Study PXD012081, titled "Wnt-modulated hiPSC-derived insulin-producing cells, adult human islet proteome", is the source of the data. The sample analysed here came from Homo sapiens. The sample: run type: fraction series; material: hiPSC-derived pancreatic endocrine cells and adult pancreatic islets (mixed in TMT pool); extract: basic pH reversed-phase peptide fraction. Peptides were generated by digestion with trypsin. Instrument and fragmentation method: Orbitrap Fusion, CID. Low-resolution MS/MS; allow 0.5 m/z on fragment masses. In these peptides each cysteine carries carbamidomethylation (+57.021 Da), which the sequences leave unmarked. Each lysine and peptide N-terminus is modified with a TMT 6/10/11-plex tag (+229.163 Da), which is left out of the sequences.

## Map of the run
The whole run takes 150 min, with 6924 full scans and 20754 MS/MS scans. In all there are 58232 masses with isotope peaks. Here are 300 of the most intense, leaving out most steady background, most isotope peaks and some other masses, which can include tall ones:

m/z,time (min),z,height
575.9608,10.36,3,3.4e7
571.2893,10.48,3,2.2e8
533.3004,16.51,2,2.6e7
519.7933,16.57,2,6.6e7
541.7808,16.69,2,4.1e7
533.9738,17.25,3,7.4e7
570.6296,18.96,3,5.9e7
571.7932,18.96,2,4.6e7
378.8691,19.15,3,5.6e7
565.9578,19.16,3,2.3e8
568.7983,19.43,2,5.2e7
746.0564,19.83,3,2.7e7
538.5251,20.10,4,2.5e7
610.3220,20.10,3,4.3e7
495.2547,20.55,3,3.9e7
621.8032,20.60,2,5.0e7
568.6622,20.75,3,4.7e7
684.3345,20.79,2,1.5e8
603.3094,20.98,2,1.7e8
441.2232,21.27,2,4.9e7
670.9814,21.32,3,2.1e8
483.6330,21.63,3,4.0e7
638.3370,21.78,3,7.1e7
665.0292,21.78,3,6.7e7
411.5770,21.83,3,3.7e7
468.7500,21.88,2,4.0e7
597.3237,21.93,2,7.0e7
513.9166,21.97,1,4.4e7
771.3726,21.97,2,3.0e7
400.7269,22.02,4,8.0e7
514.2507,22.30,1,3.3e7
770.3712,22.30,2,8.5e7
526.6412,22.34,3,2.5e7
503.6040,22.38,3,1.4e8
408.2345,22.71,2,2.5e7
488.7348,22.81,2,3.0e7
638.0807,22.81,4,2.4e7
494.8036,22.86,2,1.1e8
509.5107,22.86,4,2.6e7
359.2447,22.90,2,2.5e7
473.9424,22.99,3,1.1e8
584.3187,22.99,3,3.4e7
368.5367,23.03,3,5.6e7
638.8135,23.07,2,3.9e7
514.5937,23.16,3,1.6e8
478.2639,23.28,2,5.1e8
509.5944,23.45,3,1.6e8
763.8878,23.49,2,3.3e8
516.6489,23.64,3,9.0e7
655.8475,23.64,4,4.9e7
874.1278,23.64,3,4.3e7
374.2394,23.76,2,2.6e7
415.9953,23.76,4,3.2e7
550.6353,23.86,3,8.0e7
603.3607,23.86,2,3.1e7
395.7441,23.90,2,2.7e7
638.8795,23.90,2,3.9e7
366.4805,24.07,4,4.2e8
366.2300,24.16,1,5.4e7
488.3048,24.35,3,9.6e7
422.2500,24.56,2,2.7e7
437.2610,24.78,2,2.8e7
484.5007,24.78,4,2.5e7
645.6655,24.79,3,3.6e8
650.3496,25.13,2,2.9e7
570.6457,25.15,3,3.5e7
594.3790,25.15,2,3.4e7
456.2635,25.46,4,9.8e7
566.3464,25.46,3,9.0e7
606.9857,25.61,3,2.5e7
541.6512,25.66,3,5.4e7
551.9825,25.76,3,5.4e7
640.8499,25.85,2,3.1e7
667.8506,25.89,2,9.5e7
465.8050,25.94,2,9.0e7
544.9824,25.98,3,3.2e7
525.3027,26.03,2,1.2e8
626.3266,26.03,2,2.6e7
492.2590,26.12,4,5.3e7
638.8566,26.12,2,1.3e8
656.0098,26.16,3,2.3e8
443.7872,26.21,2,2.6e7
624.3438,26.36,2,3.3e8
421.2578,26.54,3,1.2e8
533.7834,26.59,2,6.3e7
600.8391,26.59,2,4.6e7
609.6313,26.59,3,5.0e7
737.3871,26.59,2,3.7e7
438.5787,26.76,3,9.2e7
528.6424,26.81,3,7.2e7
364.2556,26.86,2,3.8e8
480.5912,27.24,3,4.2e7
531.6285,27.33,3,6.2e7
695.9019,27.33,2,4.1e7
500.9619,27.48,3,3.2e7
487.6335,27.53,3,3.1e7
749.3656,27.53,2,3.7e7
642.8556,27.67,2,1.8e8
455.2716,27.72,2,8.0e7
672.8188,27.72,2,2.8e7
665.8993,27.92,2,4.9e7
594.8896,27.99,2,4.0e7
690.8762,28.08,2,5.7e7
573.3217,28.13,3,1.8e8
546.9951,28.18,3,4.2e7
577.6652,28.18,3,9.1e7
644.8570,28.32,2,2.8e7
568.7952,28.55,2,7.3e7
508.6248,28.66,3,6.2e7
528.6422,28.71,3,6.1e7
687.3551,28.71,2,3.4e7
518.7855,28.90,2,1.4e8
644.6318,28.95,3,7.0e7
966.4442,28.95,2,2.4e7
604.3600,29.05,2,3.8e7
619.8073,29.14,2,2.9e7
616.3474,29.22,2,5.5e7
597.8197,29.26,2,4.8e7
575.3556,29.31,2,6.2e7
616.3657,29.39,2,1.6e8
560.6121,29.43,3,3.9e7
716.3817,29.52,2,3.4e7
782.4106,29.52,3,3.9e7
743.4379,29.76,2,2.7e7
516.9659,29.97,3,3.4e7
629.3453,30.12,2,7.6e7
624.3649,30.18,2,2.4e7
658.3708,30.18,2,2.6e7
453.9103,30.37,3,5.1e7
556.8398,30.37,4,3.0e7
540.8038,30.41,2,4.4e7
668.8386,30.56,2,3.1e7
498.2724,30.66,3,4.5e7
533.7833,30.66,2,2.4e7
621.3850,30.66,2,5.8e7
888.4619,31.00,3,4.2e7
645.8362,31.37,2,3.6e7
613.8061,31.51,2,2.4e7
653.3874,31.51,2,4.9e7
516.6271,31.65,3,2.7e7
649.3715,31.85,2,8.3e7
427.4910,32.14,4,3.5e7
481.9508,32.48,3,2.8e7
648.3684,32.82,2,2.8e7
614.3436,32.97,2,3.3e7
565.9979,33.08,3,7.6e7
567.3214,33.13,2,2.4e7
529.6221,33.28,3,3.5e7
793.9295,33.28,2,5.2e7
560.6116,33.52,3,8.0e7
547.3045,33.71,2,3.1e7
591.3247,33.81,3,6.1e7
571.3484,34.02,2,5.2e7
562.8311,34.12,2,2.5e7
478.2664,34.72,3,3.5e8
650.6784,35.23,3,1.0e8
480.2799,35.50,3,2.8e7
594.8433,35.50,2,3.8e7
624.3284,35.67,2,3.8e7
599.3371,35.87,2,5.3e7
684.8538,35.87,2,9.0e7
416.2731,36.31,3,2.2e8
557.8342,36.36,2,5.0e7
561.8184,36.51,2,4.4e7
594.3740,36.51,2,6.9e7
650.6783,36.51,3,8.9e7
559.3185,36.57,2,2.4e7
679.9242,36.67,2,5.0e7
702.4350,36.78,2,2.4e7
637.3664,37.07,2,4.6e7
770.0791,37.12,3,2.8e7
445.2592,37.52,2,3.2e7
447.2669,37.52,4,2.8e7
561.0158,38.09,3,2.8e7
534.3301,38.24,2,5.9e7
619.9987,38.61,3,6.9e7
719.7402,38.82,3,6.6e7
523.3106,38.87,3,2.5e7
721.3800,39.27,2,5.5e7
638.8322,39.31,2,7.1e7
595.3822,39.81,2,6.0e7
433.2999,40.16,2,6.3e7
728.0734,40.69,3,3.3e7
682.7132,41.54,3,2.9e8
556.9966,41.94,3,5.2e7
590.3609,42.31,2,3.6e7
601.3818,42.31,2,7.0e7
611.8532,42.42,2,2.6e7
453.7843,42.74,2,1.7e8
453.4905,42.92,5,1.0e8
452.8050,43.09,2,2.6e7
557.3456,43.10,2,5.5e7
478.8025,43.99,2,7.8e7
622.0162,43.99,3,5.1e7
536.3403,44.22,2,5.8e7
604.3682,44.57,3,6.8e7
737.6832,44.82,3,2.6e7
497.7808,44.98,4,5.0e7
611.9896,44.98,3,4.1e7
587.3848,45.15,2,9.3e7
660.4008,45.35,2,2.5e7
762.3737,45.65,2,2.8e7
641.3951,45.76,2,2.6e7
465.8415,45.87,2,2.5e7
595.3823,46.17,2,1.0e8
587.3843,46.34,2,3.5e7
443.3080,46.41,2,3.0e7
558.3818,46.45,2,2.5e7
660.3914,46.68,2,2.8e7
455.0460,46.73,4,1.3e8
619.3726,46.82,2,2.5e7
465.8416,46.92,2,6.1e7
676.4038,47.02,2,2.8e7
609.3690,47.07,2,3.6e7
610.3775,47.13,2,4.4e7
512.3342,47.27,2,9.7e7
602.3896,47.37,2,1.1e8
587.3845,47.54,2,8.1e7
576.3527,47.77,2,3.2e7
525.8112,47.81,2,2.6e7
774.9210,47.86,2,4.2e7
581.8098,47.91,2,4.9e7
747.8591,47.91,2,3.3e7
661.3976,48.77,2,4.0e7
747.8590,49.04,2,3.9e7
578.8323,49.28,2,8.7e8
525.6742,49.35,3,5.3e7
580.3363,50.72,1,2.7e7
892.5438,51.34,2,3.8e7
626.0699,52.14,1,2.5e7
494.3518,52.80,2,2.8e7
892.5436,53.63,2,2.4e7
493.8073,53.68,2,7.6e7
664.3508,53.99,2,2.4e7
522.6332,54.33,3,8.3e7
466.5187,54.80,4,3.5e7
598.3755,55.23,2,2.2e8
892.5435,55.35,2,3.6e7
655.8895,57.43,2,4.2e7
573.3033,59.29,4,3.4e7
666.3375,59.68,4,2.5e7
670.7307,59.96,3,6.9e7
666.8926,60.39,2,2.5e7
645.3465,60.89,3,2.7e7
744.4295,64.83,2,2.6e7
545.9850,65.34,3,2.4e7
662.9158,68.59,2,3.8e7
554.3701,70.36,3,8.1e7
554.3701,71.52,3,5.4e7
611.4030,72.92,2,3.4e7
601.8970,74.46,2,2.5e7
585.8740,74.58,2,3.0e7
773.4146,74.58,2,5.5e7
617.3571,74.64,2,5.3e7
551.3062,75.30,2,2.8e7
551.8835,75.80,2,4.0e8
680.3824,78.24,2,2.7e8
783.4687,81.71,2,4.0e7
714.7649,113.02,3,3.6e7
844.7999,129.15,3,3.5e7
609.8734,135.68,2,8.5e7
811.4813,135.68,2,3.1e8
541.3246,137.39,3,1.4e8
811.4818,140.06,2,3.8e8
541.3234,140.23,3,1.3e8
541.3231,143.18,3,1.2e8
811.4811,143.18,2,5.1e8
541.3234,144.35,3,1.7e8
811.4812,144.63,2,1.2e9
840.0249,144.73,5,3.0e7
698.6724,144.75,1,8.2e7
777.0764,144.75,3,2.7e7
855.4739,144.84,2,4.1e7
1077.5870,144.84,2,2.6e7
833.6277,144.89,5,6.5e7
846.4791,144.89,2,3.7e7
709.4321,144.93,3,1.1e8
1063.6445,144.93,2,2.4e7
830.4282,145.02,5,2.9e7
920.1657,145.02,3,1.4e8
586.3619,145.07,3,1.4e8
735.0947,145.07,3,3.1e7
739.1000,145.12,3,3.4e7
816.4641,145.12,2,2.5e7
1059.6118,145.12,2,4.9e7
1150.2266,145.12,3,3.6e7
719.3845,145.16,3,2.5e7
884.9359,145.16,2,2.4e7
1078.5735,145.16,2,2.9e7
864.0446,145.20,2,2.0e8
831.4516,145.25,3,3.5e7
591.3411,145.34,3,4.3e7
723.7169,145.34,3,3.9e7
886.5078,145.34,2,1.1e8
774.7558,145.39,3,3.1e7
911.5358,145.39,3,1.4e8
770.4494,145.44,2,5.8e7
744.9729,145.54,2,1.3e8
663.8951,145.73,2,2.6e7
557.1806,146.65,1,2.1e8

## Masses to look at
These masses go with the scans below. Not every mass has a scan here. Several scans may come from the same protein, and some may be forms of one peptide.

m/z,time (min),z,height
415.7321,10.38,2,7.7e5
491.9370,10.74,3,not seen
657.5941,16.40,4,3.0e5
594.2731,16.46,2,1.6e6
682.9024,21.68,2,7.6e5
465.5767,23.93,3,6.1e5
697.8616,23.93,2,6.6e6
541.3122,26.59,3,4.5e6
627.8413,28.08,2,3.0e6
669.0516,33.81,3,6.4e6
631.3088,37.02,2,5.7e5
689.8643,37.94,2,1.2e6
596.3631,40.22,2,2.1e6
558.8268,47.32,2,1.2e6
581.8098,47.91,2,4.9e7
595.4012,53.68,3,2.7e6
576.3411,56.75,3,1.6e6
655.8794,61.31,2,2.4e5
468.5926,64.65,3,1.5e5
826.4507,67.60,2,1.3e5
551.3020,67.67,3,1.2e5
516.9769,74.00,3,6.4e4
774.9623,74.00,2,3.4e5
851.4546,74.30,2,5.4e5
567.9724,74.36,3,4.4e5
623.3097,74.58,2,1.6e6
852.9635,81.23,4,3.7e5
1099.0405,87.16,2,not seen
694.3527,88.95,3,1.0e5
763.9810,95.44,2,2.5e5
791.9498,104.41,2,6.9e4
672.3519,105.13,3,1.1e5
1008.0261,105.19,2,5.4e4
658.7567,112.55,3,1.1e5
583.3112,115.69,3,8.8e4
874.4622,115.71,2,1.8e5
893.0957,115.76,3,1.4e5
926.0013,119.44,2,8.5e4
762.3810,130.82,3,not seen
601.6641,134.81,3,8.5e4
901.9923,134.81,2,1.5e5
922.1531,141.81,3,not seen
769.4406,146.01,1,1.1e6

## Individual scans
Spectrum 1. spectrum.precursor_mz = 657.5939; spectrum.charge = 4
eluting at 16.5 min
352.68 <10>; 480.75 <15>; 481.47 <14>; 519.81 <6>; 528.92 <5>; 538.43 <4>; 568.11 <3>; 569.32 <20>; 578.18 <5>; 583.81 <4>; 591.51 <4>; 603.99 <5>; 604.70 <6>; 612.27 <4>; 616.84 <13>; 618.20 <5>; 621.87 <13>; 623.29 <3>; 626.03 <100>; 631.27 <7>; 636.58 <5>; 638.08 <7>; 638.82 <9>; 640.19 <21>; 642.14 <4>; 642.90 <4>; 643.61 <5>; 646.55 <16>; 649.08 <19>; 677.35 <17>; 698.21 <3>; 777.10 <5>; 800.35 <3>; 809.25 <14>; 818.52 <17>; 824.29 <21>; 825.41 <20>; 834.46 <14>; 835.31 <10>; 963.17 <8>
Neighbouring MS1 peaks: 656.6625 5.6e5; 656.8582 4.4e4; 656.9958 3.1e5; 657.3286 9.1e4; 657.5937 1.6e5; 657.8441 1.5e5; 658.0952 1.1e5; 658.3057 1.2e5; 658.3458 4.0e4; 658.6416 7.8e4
What each peak is: 646.55 [y4]; 480.75 [y8++]; 538.43 [y9++]; 638.82 [y11++]; 809.25 [y14++]; 777.10 [b11++]; 834.46 [b12++]; 963.17 [b15++]; 818.52 [b19+++]; 677.35 [y17+++ or b9++]
Likeliest peptide: LQQQQRPEDAEDGAEGGGKR (very likely, 90%)

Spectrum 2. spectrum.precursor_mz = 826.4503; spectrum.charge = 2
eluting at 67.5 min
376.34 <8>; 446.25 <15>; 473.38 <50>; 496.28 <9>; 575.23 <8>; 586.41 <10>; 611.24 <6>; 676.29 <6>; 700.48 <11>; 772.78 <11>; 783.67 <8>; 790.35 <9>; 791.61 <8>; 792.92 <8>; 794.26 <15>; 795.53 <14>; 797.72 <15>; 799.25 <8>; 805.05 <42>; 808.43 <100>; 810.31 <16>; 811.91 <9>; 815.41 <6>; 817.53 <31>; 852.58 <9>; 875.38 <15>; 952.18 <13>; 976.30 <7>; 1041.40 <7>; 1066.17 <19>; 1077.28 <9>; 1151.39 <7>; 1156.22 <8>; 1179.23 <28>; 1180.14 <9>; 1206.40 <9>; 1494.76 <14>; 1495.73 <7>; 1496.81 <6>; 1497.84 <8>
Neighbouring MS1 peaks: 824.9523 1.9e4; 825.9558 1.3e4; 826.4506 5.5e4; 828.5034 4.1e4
What each peak is: 376.34 [y1]; 473.38 [y2]; 586.41 [y3]; 700.48 [y4]; 976.30 [y6]; 1077.28 [y7]; 1206.40 [y8]; 446.25 [b2]; 575.23 [b3]; 676.29 [b4]; 952.18 [b6]; 1066.17 [b7]; 1179.23 [b8]; 805.05 [b5-H2O]; 1151.39 [a8]; 817.53 [precursor-H2O++]; 1180.14 [b8 isotope]
Likeliest peptide: TDETFENLPK (near certain, 99%)

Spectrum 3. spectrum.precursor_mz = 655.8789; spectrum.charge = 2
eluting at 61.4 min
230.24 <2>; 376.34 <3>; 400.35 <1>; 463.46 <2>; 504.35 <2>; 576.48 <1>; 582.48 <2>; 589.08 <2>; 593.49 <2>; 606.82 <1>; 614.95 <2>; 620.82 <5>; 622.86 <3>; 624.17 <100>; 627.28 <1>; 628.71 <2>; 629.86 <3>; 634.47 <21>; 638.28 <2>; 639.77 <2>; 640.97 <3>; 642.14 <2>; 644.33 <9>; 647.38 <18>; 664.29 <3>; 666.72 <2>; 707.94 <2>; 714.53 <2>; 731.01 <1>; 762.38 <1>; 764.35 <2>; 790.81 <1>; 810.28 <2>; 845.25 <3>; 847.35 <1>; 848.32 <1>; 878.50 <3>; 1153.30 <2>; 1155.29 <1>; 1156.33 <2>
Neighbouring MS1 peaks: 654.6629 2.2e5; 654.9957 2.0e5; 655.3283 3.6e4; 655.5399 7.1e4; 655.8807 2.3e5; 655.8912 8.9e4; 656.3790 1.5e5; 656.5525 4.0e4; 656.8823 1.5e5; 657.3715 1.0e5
What each peak is: 376.34 [y1]; 463.46 [y2]; 764.35 [y5]; 593.49 [y3-NH3]
Likeliest peptide: GLM[Oxidation]GPFSK (very likely, 90%)

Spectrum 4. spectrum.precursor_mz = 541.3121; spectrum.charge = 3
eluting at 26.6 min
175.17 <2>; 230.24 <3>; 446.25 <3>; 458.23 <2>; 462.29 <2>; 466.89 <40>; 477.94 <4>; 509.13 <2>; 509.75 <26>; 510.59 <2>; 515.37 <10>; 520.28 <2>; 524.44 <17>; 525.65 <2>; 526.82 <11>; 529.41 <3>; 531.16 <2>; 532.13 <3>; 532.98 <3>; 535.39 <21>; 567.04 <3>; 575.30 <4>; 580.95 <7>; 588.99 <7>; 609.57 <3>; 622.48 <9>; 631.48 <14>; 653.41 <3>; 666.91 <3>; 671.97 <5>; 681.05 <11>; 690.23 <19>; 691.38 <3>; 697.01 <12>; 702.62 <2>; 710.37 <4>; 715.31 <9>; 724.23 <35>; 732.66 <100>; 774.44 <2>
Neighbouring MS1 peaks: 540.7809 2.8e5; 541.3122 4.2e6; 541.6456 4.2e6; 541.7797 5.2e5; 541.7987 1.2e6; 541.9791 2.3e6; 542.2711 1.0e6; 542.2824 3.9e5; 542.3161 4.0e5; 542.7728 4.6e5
What each peak is: 175.17 [y1]; 462.29 [y4]; 466.89 [y6++]; 588.99 [y8++]; 653.41 [y9++]; 446.25 [b2]; 690.23 [b4]; 580.95 [b6++]; 631.48 [b7++]; 681.05 [b8++]; 724.23 [b9++]; 622.48 [b7-H2O++]; 715.31 [b9-H2O++]; 515.37 [b5-H2O++ or y7-H2O++]; 524.44 [b5++ or y7++]; 535.39 [precursor-H2O+++]; 691.38 [b4 isotope]
Likeliest peptide: SEEDKLTVSR (near certain, 99%)

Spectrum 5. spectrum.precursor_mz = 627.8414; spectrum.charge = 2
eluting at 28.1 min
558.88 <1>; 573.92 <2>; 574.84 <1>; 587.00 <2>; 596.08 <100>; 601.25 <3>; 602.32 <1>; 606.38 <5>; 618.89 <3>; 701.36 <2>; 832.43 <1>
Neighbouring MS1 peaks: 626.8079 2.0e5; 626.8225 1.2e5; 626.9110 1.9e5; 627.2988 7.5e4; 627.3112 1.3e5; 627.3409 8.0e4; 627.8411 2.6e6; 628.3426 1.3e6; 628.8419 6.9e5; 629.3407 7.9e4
What each peak is: 618.89 [precursor-H2O++]
Likeliest peptide: TATVVMM[Oxidation]TR (likely, 75%); alternatively TATVVM[Oxidation]MTR (long shot, 10%)
The peaks do not settle the modification site.

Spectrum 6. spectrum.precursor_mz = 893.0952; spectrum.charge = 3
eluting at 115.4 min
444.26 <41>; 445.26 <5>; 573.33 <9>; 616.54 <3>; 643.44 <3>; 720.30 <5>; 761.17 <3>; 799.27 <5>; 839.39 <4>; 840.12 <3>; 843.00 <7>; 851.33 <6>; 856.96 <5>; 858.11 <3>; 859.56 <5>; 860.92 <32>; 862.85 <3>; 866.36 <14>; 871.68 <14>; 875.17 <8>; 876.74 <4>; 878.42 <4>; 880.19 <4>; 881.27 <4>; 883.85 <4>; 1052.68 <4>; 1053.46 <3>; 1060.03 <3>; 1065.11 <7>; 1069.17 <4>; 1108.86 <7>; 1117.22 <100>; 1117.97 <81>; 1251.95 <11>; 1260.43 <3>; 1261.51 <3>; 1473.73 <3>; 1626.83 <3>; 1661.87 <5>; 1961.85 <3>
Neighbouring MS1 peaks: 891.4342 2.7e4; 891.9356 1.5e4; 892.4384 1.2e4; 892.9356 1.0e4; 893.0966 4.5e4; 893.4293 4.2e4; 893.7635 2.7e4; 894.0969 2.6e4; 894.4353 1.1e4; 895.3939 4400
What each peak is: 444.26 [y4]; 573.33 [b3]; 1473.73 [b11]; 1060.03 [b16++]; 1117.22 [b17++]; 1251.95 [b20++]; 445.26 [y4 isotope]
Likeliest peptide: DIDLICSNALEYNPDRDPGDR (very likely, 90%)

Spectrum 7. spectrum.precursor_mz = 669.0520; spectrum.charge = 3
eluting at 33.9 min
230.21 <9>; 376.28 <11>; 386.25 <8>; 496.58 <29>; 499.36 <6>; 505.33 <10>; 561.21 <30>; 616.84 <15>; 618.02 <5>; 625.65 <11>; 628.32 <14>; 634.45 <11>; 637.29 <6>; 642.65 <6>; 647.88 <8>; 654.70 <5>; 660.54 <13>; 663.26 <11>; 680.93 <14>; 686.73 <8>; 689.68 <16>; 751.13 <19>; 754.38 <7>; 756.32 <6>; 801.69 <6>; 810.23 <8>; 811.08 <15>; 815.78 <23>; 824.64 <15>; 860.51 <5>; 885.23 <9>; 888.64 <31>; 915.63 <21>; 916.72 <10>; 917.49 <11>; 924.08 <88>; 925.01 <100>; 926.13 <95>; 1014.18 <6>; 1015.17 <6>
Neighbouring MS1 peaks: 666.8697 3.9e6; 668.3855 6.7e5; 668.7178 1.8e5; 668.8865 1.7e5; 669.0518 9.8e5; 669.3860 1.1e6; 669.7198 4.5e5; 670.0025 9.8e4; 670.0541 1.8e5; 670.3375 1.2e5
What each peak is: 376.28 [y1]; 505.33 [y2]; 634.45 [y3]; 496.58 [y4++]; 561.21 [y5++]; 625.65 [y6++]; 689.68 [y7++]; 754.38 [y8++]; 386.25 [b2]; 499.36 [b3]; 628.32 [b4]; 756.32 [b5]; 686.73 [b8++]; 751.13 [b9++]; 815.78 [b10++]; 801.69 [y9-H2O++]; 663.26 [precursor-H2O+++]
Likeliest peptide: GVLEQEEKEEK (near certain, 99%)

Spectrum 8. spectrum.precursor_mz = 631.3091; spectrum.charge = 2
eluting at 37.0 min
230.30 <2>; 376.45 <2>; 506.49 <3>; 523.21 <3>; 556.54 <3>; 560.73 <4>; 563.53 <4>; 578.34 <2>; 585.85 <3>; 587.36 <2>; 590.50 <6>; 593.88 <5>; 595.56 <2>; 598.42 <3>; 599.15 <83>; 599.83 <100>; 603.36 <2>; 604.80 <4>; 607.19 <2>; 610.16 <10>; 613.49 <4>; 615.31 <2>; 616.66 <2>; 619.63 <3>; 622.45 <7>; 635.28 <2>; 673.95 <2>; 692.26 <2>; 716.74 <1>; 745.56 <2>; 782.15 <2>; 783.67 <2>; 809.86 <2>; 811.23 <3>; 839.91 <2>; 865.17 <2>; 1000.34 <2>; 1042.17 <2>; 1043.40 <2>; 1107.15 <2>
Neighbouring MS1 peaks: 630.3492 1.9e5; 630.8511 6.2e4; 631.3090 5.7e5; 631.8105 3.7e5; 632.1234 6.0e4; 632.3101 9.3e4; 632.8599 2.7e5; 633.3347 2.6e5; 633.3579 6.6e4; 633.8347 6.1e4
What each peak is: 506.49 [b2]; 635.28 [b3]; 610.16 [y5-NH3]; 607.19 [a3]; 622.45 [precursor-H2O++]
Likeliest peptide: FEEM[Oxidation]FASR (very likely, 90%)

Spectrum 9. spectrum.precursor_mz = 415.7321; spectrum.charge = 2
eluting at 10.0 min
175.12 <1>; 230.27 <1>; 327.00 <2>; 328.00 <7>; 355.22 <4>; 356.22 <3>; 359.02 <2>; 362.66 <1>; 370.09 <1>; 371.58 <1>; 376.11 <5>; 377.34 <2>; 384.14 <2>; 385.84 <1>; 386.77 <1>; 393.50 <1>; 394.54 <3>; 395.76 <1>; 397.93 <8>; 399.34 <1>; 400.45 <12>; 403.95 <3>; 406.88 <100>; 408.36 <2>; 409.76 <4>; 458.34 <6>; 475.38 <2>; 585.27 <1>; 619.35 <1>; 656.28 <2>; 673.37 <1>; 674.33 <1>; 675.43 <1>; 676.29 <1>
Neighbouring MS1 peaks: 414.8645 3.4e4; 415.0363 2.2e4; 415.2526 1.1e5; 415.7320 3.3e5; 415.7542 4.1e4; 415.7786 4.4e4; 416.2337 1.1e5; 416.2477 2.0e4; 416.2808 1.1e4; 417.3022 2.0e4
What each peak is: no ion series assigned
Likeliest peptide: no reliable match

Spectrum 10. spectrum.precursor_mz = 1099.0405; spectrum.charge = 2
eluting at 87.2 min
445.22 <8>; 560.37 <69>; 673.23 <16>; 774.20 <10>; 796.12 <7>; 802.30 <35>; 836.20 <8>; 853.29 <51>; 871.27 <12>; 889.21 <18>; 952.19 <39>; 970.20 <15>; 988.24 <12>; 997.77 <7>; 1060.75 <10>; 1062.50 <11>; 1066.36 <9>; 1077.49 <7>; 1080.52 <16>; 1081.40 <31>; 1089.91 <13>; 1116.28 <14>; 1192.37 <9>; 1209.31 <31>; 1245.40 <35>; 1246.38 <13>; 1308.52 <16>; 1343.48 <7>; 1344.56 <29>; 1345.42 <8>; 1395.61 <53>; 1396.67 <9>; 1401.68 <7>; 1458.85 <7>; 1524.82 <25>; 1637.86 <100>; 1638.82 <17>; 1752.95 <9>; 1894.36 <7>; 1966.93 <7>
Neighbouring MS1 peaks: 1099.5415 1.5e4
What each peak is: 796.12 [y6]; 853.29 [y7]; 952.19 [y8]; 1081.40 [y9]; 1209.31 [y10]; 1308.52 [y11]; 1395.61 [y12]; 1524.82 [y13]; 1637.86 [y14]; 1752.95 [y15]; 445.22 [b2]; 560.37 [b3]; 673.23 [b4]; 802.30 [b5]; 889.21 [b6]; 988.24 [b7]; 1116.28 [b8]; 1245.40 [b9]; 1344.56 [b10]; 1401.68 [b11]; 1458.85 [b12]; 836.20 [y7-NH3]; 1192.37 [y10-NH3]; 871.27 [b6-H2O]; 970.20 [b7-H2O]; 774.20 [a5]; 1089.91 [precursor-H2O++]; 1246.38 [b9 isotope]; 1345.42 [b10 isotope]; 1396.67 [y12 isotope]; 1638.82 [y14 isotope]
Likeliest peptide: SQDLESVQEVGGSYWQR (near certain, 99%)

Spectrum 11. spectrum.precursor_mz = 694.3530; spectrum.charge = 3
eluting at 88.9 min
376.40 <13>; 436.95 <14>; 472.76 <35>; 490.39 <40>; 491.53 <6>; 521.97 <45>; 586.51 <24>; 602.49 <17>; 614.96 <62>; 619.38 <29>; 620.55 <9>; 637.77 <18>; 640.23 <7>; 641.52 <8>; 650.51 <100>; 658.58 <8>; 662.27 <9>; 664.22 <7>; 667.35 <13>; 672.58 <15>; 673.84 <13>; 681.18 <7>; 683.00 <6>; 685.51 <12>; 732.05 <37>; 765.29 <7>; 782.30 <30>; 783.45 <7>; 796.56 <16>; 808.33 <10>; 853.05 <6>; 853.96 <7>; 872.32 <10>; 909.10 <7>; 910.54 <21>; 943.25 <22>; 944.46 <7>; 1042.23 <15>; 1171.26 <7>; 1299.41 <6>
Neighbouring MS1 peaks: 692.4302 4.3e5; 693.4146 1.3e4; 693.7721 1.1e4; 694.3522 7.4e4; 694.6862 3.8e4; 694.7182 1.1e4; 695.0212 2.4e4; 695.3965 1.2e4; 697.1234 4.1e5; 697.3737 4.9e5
What each peak is: 376.40 [y1]; 490.39 [y2]; 619.38 [y3]; 782.30 [y4]; 910.54 [y6]; 872.32 [b6]; 436.95 [b6++]; 943.25 [b7]; 521.97 [b8++]; 586.51 [b9++]; 614.96 [b10++]; 1299.41 [b11]; 650.51 [b11++]; 732.05 [b12++]; 796.56 [b13++]; 765.29 [y4-NH3]; 491.53 [y2 isotope]; 620.55 [y3 isotope]
Likeliest peptide: YGGM[Oxidation]FAAVEGAYENK (near certain, 99%)

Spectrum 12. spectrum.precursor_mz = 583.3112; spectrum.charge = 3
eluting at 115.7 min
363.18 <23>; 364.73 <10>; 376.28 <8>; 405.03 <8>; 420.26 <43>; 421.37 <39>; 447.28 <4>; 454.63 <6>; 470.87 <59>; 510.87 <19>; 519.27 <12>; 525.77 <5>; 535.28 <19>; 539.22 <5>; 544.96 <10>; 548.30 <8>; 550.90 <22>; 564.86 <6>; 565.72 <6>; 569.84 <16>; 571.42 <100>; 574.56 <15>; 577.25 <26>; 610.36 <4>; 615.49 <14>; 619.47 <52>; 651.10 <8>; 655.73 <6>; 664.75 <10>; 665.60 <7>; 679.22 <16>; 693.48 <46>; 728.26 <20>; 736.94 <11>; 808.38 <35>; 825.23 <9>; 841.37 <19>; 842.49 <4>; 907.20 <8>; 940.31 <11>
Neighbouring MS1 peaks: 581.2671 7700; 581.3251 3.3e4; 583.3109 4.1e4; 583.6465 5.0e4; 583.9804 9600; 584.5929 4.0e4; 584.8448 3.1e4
What each peak is: 363.18 [y3]; 420.26 [y4]; 519.27 [y5]; 679.22 [y6]; 808.38 [y7]; 405.03 [y7++]; 907.20 [y8]; 510.87 [y9++]; 728.26 [b5]; 841.37 [b6]; 470.87 [b7++]; 535.28 [b8++]; 615.49 [b9++]; 664.75 [b10++]; 693.48 [b11++]; 736.94 [b12++]; 655.73 [b10-H2O++]; 577.25 [precursor-H2O+++]; 842.49 [b6 isotope]
Likeliest peptide: AALNELVECVGSTR (near certain, 99%)

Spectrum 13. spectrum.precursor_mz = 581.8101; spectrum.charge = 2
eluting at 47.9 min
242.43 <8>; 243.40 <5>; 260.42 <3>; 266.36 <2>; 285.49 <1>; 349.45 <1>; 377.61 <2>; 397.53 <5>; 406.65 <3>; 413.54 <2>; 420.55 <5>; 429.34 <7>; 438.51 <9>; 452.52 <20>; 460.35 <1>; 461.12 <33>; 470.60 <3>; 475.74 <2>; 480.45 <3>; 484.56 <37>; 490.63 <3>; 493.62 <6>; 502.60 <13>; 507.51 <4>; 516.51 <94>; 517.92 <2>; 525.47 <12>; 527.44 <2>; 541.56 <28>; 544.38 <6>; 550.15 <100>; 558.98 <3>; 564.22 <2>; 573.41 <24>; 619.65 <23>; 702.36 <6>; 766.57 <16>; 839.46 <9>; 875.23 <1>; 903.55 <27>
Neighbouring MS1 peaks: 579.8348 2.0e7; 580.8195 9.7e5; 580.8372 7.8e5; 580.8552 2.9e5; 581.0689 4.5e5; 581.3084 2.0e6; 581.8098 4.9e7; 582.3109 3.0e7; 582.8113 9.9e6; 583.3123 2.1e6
What each peak is: 260.42 [y2]; 397.53 [y3]; 544.38 [y4]; 490.63 [b2]; 619.65 [b3]; 766.57 [b4]; 903.55 [b5]; 452.52 [b5++]; 516.51 [b6++]; 242.43 [y2-H2O]
Likeliest peptide: FLEM[Oxidation]HQL (near certain, 99%)

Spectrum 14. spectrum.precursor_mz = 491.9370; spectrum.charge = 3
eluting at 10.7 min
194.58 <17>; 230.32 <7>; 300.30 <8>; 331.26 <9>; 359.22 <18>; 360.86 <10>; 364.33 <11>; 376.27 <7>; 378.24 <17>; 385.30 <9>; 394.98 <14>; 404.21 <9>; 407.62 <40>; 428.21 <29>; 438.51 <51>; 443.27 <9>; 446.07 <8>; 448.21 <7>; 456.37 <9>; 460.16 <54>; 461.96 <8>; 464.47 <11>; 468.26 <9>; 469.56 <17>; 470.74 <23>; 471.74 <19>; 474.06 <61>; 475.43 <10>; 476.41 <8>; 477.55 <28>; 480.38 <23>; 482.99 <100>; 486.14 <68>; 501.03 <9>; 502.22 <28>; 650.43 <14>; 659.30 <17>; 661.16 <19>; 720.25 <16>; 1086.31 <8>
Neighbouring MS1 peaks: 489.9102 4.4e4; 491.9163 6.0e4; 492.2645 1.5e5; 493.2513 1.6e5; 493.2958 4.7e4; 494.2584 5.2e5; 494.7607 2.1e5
What each peak is: 331.26 [y2]; 194.58 [y3++]; 661.16 [y6]; 438.51 [y8++]; 502.22 [b3]; 300.30 [b4++]; 407.62 [b6++]; 650.43 [b11++]; 474.06 [a3]
Likeliest peptide: SGQPLTGTN[Deamidated]GRR (very likely, 90%)

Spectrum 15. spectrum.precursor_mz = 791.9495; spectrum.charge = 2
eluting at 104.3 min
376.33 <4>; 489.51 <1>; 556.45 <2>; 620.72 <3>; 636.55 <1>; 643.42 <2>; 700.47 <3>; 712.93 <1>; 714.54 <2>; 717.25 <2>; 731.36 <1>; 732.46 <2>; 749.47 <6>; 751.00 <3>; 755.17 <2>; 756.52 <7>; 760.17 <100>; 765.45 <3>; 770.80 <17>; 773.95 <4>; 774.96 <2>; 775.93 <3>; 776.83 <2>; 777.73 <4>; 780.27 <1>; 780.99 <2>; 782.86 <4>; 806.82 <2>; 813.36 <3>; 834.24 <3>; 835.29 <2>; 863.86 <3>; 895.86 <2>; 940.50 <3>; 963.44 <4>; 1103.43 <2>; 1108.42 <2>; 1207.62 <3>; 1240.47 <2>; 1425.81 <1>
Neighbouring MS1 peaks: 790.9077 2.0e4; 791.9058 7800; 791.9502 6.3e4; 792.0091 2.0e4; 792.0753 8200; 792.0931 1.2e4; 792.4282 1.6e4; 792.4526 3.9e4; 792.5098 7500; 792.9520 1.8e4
What each peak is: 376.33 [y1]; 749.47 [y4]; 963.44 [y6]; 834.24 [b5]; 1207.62 [b8]; 782.86 [precursor-H2O++]; 835.29 [b5 isotope]
Likeliest peptide: M[Oxidation]QDVDLFIK (very likely, 90%)

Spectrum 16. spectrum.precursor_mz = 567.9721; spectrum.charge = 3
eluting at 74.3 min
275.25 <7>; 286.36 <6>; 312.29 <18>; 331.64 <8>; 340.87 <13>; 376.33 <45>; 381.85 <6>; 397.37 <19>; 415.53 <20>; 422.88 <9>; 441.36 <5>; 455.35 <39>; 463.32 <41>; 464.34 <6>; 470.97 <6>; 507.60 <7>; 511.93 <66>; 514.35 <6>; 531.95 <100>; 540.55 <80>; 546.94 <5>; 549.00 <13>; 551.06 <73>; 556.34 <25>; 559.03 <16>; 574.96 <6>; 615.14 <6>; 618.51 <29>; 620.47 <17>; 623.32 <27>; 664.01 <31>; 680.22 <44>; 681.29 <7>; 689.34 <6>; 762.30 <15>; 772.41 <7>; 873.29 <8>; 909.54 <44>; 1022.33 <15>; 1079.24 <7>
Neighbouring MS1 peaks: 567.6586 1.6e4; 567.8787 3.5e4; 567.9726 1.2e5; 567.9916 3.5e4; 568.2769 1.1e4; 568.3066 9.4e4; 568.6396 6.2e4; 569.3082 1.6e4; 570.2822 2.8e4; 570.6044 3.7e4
What each peak is: 376.33 [y1]; 463.32 [y2]; 623.32 [y3]; 312.29 [y3++]; 680.22 [y4]; 340.87 [y4++]; 397.37 [y5++]; 470.97 [y6++]; 615.14 [b3]; 762.30 [b4]; 909.54 [b5]; 455.35 [b5++]; 1022.33 [b6]; 511.93 [b6++]; 540.55 [b7++]; 620.47 [b8++]; 664.01 [b9++]; 464.34 [y2 isotope]; 681.29 [y4 isotope]
Likeliest peptide: QQEFFLGCSK (near certain, 99%)

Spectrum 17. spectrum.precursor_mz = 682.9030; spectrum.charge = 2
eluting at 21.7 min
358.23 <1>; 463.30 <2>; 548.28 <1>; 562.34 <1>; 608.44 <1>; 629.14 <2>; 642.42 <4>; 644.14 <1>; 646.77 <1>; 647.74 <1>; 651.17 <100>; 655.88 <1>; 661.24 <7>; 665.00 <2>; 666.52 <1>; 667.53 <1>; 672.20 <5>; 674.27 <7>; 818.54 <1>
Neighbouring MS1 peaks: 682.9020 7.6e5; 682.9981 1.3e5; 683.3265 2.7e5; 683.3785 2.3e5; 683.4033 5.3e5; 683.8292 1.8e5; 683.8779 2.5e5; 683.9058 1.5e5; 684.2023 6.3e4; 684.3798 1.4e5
What each peak is: 661.24 [y4]
Likeliest peptide: QQM[Oxidation]AVVSK (very likely, 90%)

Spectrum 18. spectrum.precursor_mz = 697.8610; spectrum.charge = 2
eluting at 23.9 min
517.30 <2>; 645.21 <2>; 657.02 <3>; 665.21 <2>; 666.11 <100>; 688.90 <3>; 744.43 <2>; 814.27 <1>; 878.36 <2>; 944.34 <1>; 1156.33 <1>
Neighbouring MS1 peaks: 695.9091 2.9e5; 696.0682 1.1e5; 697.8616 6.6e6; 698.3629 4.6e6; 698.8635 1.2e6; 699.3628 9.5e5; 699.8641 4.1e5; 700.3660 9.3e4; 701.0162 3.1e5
What each peak is: 517.30 [b3]; 645.21 [b5]; 744.43 [b6]; 688.90 [precursor-H2O++]
Likeliest peptide: TGEGAVSLM[Oxidation]ER (very likely, 90%)

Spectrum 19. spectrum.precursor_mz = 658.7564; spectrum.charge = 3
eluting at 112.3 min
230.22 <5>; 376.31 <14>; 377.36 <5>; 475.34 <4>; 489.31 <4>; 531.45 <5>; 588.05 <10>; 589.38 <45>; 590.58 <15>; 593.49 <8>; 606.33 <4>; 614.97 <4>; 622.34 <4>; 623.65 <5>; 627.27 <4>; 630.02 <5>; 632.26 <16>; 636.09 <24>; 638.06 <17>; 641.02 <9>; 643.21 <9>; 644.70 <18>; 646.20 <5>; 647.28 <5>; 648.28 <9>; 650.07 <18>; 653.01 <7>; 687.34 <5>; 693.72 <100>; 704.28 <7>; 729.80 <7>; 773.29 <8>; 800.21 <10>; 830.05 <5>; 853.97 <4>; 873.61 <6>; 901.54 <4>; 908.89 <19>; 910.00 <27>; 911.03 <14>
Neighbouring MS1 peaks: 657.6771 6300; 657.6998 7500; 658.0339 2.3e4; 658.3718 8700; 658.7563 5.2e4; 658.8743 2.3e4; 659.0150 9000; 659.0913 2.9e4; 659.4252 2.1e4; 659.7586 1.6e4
What each peak is: 376.31 [y1]; 475.34 [y2]; 589.38 [y3]; 704.28 [y4]; 531.45 [y5++]; 588.05 [y6++]; 644.70 [y7++]; 773.29 [y10++]; 636.09 [b8++]; 693.72 [b9++]; 800.21 [b11++]; 489.31 [a3]; 590.58 [y3 isotope]
Likeliest peptide: SLSGLILKN[Deamidated]NVK (very likely, 95%)

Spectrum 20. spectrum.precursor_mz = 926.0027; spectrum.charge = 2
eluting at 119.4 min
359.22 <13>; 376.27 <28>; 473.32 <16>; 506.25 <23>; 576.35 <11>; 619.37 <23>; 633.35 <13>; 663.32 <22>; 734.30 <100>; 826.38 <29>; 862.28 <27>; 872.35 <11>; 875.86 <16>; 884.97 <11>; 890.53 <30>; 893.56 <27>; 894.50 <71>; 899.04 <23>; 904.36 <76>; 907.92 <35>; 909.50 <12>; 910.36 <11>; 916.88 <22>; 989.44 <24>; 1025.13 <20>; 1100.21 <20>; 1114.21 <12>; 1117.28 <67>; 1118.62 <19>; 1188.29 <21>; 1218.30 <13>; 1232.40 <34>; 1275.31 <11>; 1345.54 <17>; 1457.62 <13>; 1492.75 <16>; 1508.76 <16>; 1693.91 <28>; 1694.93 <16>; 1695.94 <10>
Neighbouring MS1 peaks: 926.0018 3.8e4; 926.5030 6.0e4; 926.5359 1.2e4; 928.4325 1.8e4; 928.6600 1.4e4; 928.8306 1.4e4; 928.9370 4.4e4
What each peak is: 376.27 [y1]; 576.35 [y3]; 663.32 [y4]; 826.38 [y5]; 989.44 [y6]; 1117.28 [y7]; 1232.40 [y8]; 1492.75 [y10]; 506.25 [b2]; 619.37 [b3]; 734.30 [b4]; 862.28 [b5]; 1188.29 [b7]; 1275.31 [b8]; 1457.62 [b10-H2O]; 359.22 [b1 or y1-NH3]; 1345.54 [y9 or b9-NH3]; 916.88 [precursor-H2O++]
Likeliest peptide: EFIDQYYSSIK (near certain, 99%)

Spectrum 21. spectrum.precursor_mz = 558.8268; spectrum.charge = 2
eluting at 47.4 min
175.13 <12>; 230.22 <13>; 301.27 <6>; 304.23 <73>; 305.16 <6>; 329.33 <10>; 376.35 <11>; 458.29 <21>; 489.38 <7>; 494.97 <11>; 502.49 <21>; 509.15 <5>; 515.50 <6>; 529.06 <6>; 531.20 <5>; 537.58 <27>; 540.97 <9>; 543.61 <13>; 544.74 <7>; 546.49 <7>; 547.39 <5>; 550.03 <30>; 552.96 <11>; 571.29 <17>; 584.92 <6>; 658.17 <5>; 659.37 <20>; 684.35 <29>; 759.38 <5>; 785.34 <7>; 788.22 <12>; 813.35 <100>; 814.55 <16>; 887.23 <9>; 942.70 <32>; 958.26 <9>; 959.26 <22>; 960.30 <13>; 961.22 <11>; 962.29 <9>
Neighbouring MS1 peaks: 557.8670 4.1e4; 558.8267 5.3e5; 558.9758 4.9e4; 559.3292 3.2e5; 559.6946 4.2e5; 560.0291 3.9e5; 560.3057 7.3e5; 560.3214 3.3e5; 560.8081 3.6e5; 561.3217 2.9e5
What each peak is: 175.13 [y1]; 304.23 [y2]; 546.49 [y4]; 659.37 [y5]; 788.22 [y6]; 329.33 [b1]; 458.29 [b2]; 571.29 [b3]; 684.35 [b4]; 813.35 [b5]; 942.70 [b6]; 301.27 [a1]; 550.03 [precursor-H2O++]; 814.55 [b5 isotope]
Likeliest peptide: VELLEER (near certain, 99%)

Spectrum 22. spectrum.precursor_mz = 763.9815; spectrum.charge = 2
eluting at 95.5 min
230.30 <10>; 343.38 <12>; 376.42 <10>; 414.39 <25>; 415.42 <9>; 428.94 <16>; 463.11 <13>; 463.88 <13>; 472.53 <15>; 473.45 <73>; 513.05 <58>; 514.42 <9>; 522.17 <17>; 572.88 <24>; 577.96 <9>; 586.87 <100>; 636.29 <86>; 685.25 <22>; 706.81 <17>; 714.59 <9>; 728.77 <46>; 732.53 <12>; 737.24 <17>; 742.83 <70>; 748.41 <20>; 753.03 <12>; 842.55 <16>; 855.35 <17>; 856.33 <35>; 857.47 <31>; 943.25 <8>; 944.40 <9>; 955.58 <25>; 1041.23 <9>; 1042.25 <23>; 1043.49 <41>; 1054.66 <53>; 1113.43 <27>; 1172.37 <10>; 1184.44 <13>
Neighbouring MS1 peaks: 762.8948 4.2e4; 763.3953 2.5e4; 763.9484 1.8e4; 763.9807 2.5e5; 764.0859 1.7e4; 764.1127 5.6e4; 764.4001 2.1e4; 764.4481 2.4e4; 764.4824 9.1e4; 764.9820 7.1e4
What each peak is: 376.42 [y1]; 473.45 [y2]; 343.38 [b1]; 414.39 [b2]; 842.55 [b6]; 955.58 [b7]; 1054.66 [b8]; 415.42 [b2 isotope]
Likeliest peptide: IAPTTELVPK (near certain, 99%)

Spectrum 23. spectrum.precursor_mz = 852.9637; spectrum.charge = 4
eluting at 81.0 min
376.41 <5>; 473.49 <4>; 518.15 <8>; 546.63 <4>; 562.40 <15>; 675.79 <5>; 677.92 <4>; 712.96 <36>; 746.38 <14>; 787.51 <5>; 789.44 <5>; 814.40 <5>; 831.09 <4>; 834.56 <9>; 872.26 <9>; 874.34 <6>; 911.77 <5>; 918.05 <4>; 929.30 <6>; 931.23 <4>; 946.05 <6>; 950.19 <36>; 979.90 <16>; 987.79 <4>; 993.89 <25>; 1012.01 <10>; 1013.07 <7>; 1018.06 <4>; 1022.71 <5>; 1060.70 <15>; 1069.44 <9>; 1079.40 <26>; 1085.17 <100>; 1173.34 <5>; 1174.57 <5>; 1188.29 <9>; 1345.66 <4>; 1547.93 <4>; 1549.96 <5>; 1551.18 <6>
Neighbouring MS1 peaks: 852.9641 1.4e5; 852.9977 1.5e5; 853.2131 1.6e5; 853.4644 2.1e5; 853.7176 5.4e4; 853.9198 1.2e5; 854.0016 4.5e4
What each peak is: 376.41 [y1]; 562.40 [y3]; 1069.44 [y12++]; 746.38 [y13+++]; 789.44 [y14+++]; 946.05 [y20+++]; 979.90 [y21+++]; 1022.71 [y22+++]; 473.49 [b2]; 874.34 [b7]; 931.23 [b8]; 872.26 [b13++]; 929.30 [b14++]; 993.89 [b15++]; 1188.29 [b18++]; 950.19 [b20+++]; 1012.01 [b22+++]
Likeliest peptide: NETGGGEGIEVLKNEPYEKDGEK (near certain, 99%)

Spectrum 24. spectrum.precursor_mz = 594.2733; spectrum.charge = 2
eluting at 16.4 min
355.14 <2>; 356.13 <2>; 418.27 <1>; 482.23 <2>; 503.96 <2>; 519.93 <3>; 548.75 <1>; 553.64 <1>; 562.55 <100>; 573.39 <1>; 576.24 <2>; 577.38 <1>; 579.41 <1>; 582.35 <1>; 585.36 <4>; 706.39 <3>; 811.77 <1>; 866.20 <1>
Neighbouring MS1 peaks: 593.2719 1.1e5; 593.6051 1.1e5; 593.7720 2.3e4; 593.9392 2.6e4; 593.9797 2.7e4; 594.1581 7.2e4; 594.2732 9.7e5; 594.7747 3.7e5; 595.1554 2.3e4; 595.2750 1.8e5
What each peak is: 706.39 [b4]; 585.36 [precursor-H2O++]
Likeliest peptide: EAFECM[Oxidation]R (very likely, 90%)

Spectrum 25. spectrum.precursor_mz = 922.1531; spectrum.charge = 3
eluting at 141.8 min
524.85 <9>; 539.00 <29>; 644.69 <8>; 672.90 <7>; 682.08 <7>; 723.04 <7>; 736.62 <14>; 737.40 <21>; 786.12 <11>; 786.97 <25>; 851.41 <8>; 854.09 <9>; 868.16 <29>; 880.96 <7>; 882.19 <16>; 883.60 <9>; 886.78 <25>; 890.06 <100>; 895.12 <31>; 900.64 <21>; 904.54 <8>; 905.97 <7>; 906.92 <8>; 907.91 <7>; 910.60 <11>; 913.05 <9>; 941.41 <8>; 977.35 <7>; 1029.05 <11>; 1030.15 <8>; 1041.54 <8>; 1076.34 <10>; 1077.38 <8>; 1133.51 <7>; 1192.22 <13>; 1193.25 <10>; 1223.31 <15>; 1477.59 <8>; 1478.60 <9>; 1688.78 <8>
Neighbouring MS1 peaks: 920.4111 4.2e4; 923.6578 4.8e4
What each peak is: 682.08 [y6]; 882.19 [y8]; 1029.05 [y9]; 1192.22 [y10]; 1477.59 [y13]; 851.41 [b3]; 1076.34 [b5]; 539.00 [b5++]; 736.62 [b9++]; 786.12 [b10++]; 868.16 [b11++]; 941.41 [b12++]; 977.35 [b13++]; 1041.54 [b14++]; 1223.31 [b17++]; 1030.15 [y9 isotope]; 1077.38 [b5 isotope]; 1193.25 [y10 isotope]; 1478.60 [y13 isotope]
Likeliest peptide: YKTPQPIGEVYFAETFDSGR at M+1 (near certain, 99%)

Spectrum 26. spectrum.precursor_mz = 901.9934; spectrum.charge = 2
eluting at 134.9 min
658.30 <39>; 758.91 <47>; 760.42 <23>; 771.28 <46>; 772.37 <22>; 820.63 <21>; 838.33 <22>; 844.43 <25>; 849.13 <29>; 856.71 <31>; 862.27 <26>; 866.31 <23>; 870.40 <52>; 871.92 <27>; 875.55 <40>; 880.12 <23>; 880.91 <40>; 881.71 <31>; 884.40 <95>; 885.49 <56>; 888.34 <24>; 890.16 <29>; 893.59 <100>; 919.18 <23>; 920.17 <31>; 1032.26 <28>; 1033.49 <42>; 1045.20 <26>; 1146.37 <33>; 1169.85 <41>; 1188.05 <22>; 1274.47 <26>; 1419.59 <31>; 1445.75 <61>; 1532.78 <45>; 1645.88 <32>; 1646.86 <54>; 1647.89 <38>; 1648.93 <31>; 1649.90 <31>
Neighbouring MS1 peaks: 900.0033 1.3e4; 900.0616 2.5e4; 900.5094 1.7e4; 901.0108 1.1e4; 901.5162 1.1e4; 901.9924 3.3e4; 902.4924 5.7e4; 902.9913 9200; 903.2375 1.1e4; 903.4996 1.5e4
What each peak is: 919.18 [y7]; 1032.26 [y8]; 658.30 [b4]; 771.28 [b5]; 884.40 [b6]; 866.31 [b6-H2O]; 772.37 [b5 isotope]; 885.49 [b6 isotope]
Likeliest peptide: EGNQLLCFQVLPR (very likely, 90%)

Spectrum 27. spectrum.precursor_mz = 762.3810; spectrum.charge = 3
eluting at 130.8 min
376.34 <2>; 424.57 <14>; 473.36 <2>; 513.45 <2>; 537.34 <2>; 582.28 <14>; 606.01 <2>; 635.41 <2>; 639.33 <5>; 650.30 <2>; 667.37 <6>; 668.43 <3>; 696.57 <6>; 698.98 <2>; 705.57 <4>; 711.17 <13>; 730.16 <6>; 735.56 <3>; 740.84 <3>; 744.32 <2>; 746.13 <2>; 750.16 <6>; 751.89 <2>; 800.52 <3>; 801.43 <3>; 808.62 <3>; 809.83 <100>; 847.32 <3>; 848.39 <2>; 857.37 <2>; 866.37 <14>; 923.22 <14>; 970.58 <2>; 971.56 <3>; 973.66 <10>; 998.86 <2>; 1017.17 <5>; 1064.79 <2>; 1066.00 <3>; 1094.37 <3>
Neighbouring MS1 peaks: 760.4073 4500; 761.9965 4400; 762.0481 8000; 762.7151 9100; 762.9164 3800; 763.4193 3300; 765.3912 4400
What each peak is: no ion series assigned
Likeliest peptide: unknown

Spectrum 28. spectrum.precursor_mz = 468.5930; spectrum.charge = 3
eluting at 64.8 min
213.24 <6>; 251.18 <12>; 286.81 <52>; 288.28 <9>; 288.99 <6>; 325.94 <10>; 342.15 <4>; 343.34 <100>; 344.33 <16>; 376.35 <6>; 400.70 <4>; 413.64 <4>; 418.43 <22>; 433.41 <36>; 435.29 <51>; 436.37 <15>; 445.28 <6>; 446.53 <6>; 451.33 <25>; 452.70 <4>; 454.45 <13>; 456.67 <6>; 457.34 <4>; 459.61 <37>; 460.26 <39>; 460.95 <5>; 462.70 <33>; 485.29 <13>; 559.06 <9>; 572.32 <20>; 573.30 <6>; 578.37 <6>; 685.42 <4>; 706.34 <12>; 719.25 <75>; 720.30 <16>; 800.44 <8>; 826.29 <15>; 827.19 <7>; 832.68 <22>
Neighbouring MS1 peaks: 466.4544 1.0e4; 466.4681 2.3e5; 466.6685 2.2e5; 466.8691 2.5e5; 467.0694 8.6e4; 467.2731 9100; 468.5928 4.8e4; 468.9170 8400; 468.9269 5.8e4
What each peak is: 288.28 [y2]; 435.29 [y3]; 572.32 [y4]; 286.81 [y4++]; 685.42 [y5]; 343.34 [y5++]; 800.44 [y6]; 400.70 [y6++]; 719.25 [b4]; 832.68 [b5]; 485.29 [b6++]; 559.06 [b7++]; 462.70 [precursor-H2O+++]; 436.37 [y3 isotope]; 573.30 [y4 isotope]; 720.30 [b4 isotope]
Likeliest peptide: NPYDLHFIR (near certain, 99%)

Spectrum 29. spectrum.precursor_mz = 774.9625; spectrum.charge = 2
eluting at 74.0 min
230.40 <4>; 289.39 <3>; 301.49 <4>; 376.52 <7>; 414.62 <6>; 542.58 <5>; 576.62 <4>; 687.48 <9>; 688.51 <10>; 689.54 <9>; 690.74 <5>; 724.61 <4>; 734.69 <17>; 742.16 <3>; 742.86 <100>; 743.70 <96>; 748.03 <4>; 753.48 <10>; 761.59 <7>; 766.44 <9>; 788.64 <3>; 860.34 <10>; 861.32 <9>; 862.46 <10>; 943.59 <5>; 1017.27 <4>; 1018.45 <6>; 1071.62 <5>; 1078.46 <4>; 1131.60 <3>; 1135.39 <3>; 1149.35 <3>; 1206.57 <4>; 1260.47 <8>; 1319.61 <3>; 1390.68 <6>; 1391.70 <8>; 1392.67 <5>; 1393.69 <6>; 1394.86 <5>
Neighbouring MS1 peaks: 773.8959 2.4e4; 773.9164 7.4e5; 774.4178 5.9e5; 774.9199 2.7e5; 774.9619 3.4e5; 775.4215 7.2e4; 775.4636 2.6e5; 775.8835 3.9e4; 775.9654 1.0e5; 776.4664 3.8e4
What each peak is: 376.52 [y1]; 576.62 [y3]; 761.59 [y5]; 301.49 [b1]; 414.62 [b2]; 542.58 [b3]; 788.64 [b5]; 766.44 [precursor-H2O++]
Likeliest peptide: AIQM[Oxidation]VANSLK (near certain, 99%)

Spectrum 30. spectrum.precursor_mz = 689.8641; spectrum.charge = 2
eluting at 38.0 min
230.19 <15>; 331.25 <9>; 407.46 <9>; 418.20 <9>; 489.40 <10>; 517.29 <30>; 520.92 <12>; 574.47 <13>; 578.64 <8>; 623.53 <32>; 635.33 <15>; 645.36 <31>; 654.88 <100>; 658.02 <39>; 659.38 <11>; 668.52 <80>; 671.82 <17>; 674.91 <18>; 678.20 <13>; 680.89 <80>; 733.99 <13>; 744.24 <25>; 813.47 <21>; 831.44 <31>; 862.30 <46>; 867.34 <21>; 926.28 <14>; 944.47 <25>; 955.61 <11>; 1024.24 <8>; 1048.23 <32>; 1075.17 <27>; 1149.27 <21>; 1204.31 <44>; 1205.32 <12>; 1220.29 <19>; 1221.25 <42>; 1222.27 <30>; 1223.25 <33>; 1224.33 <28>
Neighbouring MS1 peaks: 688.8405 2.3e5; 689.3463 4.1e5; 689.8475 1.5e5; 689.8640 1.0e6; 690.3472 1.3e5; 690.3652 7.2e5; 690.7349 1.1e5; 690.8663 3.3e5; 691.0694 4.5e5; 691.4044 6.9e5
Against scan 18, this peptide measures about 15.99 Da lighter. Recurring here: that scan's b3, b5 and b6.
What each peak is: 635.33 [y5]; 862.30 [y8]; 1048.23 [y10]; 331.25 [b1]; 517.29 [b3]; 645.36 [b5]; 744.24 [b6]; 831.44 [b7]; 944.47 [b8]; 1204.31 [b10]; 418.20 [y3-NH3]; 813.47 [b7-H2O]; 926.28 [b8-H2O]; 680.89 [precursor-H2O++]; 1205.32 [b10 isotope]
Likeliest peptide: TGEGAVSLMER (near certain, 99%)

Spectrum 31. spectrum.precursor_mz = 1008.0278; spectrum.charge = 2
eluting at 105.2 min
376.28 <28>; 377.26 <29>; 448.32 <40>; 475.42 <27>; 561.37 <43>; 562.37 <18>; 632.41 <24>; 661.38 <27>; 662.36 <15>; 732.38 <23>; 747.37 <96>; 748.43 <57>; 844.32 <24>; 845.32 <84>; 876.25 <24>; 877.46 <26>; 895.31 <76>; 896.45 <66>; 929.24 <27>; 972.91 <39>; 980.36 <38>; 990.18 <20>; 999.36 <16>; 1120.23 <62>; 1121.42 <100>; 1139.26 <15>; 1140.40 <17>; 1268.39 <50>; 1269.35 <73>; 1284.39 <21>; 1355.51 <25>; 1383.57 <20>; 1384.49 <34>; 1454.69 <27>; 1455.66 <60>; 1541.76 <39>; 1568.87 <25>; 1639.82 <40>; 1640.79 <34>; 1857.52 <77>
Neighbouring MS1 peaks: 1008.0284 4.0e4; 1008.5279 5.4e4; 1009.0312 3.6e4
What each peak is: 376.28 [y1]; 475.42 [y2]; 661.38 [y4]; 732.38 [y5]; 1383.57 [y10]; 1454.69 [y11]; 377.26 [b1]; 448.32 [b2]; 561.37 [b3]; 632.41 [b4]; 747.37 [b5]; 1639.82 [b13]; 877.46 [y6-H2O]; 999.36 [precursor-H2O++]; 562.37 [b3 isotope]; 662.36 [y4 isotope]; 748.43 [b5 isotope]; 1640.79 [b13 isotope]
Likeliest peptide: FAIADEEDYAGEVK (very likely, 90%)

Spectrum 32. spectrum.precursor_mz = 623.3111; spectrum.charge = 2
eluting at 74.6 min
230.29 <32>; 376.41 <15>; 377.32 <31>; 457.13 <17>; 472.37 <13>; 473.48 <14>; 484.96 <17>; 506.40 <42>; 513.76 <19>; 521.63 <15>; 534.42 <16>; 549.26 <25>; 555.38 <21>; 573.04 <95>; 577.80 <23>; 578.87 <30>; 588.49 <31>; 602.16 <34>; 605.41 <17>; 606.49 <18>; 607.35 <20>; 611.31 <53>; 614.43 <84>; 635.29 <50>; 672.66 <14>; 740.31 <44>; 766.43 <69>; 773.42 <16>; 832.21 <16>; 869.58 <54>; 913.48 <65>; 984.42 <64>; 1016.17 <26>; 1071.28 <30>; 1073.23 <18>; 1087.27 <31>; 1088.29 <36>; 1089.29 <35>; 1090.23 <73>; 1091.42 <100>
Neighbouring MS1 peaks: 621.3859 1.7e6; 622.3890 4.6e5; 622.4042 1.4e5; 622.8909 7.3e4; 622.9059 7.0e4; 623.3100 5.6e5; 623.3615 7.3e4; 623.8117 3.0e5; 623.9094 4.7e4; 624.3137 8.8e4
What each peak is: 611.31 [y5]; 740.31 [y6]; 869.58 [y7]; 377.32 [b1]; 506.40 [b2]; 635.29 [b3]; 766.43 [b4]; 913.48 [b5]; 984.42 [b6]; 1071.28 [b7]; 607.35 [a3]; 614.43 [precursor-H2O++]
Likeliest peptide: FEEMFASR (near certain, 99%)

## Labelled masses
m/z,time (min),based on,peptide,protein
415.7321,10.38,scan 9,unknown,-
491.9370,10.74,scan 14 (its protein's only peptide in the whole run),SGQPLTGTN[Deamidated]GRR,MTMR9 (rests on one peptide)
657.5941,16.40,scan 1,LQQQQRPEDAEDGAEGGGKR,NSUN2
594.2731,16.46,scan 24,EAFECM[Oxidation]R,ELP1
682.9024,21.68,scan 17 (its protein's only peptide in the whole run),QQM[Oxidation]AVVSK,AMT (rests on one peptide)
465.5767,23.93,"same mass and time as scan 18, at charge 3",TGEGAVSLM[Oxidation]ER,ANAPC5
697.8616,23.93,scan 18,TGEGAVSLM[Oxidation]ER,ANAPC5
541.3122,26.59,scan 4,SEEDKLTVSR,ATP5F1B
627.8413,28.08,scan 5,TATVVMM[Oxidation]TR (site uncertain),PTPRF
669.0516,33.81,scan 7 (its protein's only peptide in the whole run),GVLEQEEKEEK,CLGN (rests on one peptide)
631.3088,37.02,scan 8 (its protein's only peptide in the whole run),FEEM[Oxidation]FASR,RAMAC (or a close relative) (rests on one peptide)
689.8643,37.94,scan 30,TGEGAVSLMER,ANAPC5
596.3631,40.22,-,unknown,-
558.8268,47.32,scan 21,VELLEER,NOS1
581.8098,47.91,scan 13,FLEM[Oxidation]HQL,PSAT1
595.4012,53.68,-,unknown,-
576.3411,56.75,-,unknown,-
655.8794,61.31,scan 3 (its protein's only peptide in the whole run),GLM[Oxidation]GPFSK,AASS (rests on one peptide)
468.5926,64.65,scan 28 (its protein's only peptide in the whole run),NPYDLHFIR,GAREM1 (rests on one peptide)
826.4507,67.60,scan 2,TDETFENLPK,ANK2
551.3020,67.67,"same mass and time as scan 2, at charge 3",TDETFENLPK,ANK2
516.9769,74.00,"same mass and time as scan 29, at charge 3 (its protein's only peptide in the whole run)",AIQM[Oxidation]VANSLK,AKT2 (rests on one peptide)
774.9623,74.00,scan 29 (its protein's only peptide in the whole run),AIQM[Oxidation]VANSLK,AKT2 (rests on one peptide)
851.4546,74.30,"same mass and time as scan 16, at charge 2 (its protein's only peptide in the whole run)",QQEFFLGCSK,NAV1 (rests on one peptide)
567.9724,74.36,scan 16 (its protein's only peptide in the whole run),QQEFFLGCSK,NAV1 (rests on one peptide)
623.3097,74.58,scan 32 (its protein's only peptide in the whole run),FEEMFASR,RAMAC (or a close relative) (rests on one peptide)
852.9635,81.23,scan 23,NETGGGEGIEVLKNEPYEKDGEK,PITPNB
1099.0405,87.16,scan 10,SQDLESVQEVGGSYWQR,HEATR1
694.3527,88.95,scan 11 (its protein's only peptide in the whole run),YGGM[Oxidation]FAAVEGAYENK,CRMP1 (rests on one peptide)
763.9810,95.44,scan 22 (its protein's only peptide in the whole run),IAPTTELVPK,VPS13A (rests on one peptide)
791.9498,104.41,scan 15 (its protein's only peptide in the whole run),M[Oxidation]QDVDLFIK,SEPSECS (rests on one peptide)
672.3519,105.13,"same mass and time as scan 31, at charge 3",FAIADEEDYAGEVK,PDIA4
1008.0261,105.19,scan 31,FAIADEEDYAGEVK,PDIA4
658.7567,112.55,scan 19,SLSGLILKN[Deamidated]NVK,TNPO1 (or a close relative)
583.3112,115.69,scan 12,AALNELVECVGSTR,PPP2R5B
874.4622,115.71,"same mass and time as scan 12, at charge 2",AALNELVECVGSTR,PPP2R5B
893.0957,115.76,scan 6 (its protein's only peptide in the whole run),DIDLICSNALEYNPDRDPGDR,ATAD2 (rests on one peptide)
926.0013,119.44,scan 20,EFIDQYYSSIK,NOS1
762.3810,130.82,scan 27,unknown,-
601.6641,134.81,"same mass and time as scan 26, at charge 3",EGNQLLCFQVLPR,URB2
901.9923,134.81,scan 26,EGNQLLCFQVLPR,URB2
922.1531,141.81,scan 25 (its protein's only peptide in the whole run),YKTPQPIGEVYFAETFDSGR at M+1,CLGN (rests on one peptide)
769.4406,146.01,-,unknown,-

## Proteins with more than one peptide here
- Scans 7 and 25: 2 peptides of Calmegin (CLGN, O14967). These scans cover residues 51-70 and 517-527 of its 610 residues.
- Scans 20 and 21: 2 peptides of Nitric oxide synthase 1 (NOS1, P29475). These scans cover residues 365-375 and 1068-1074 of its 1434 residues.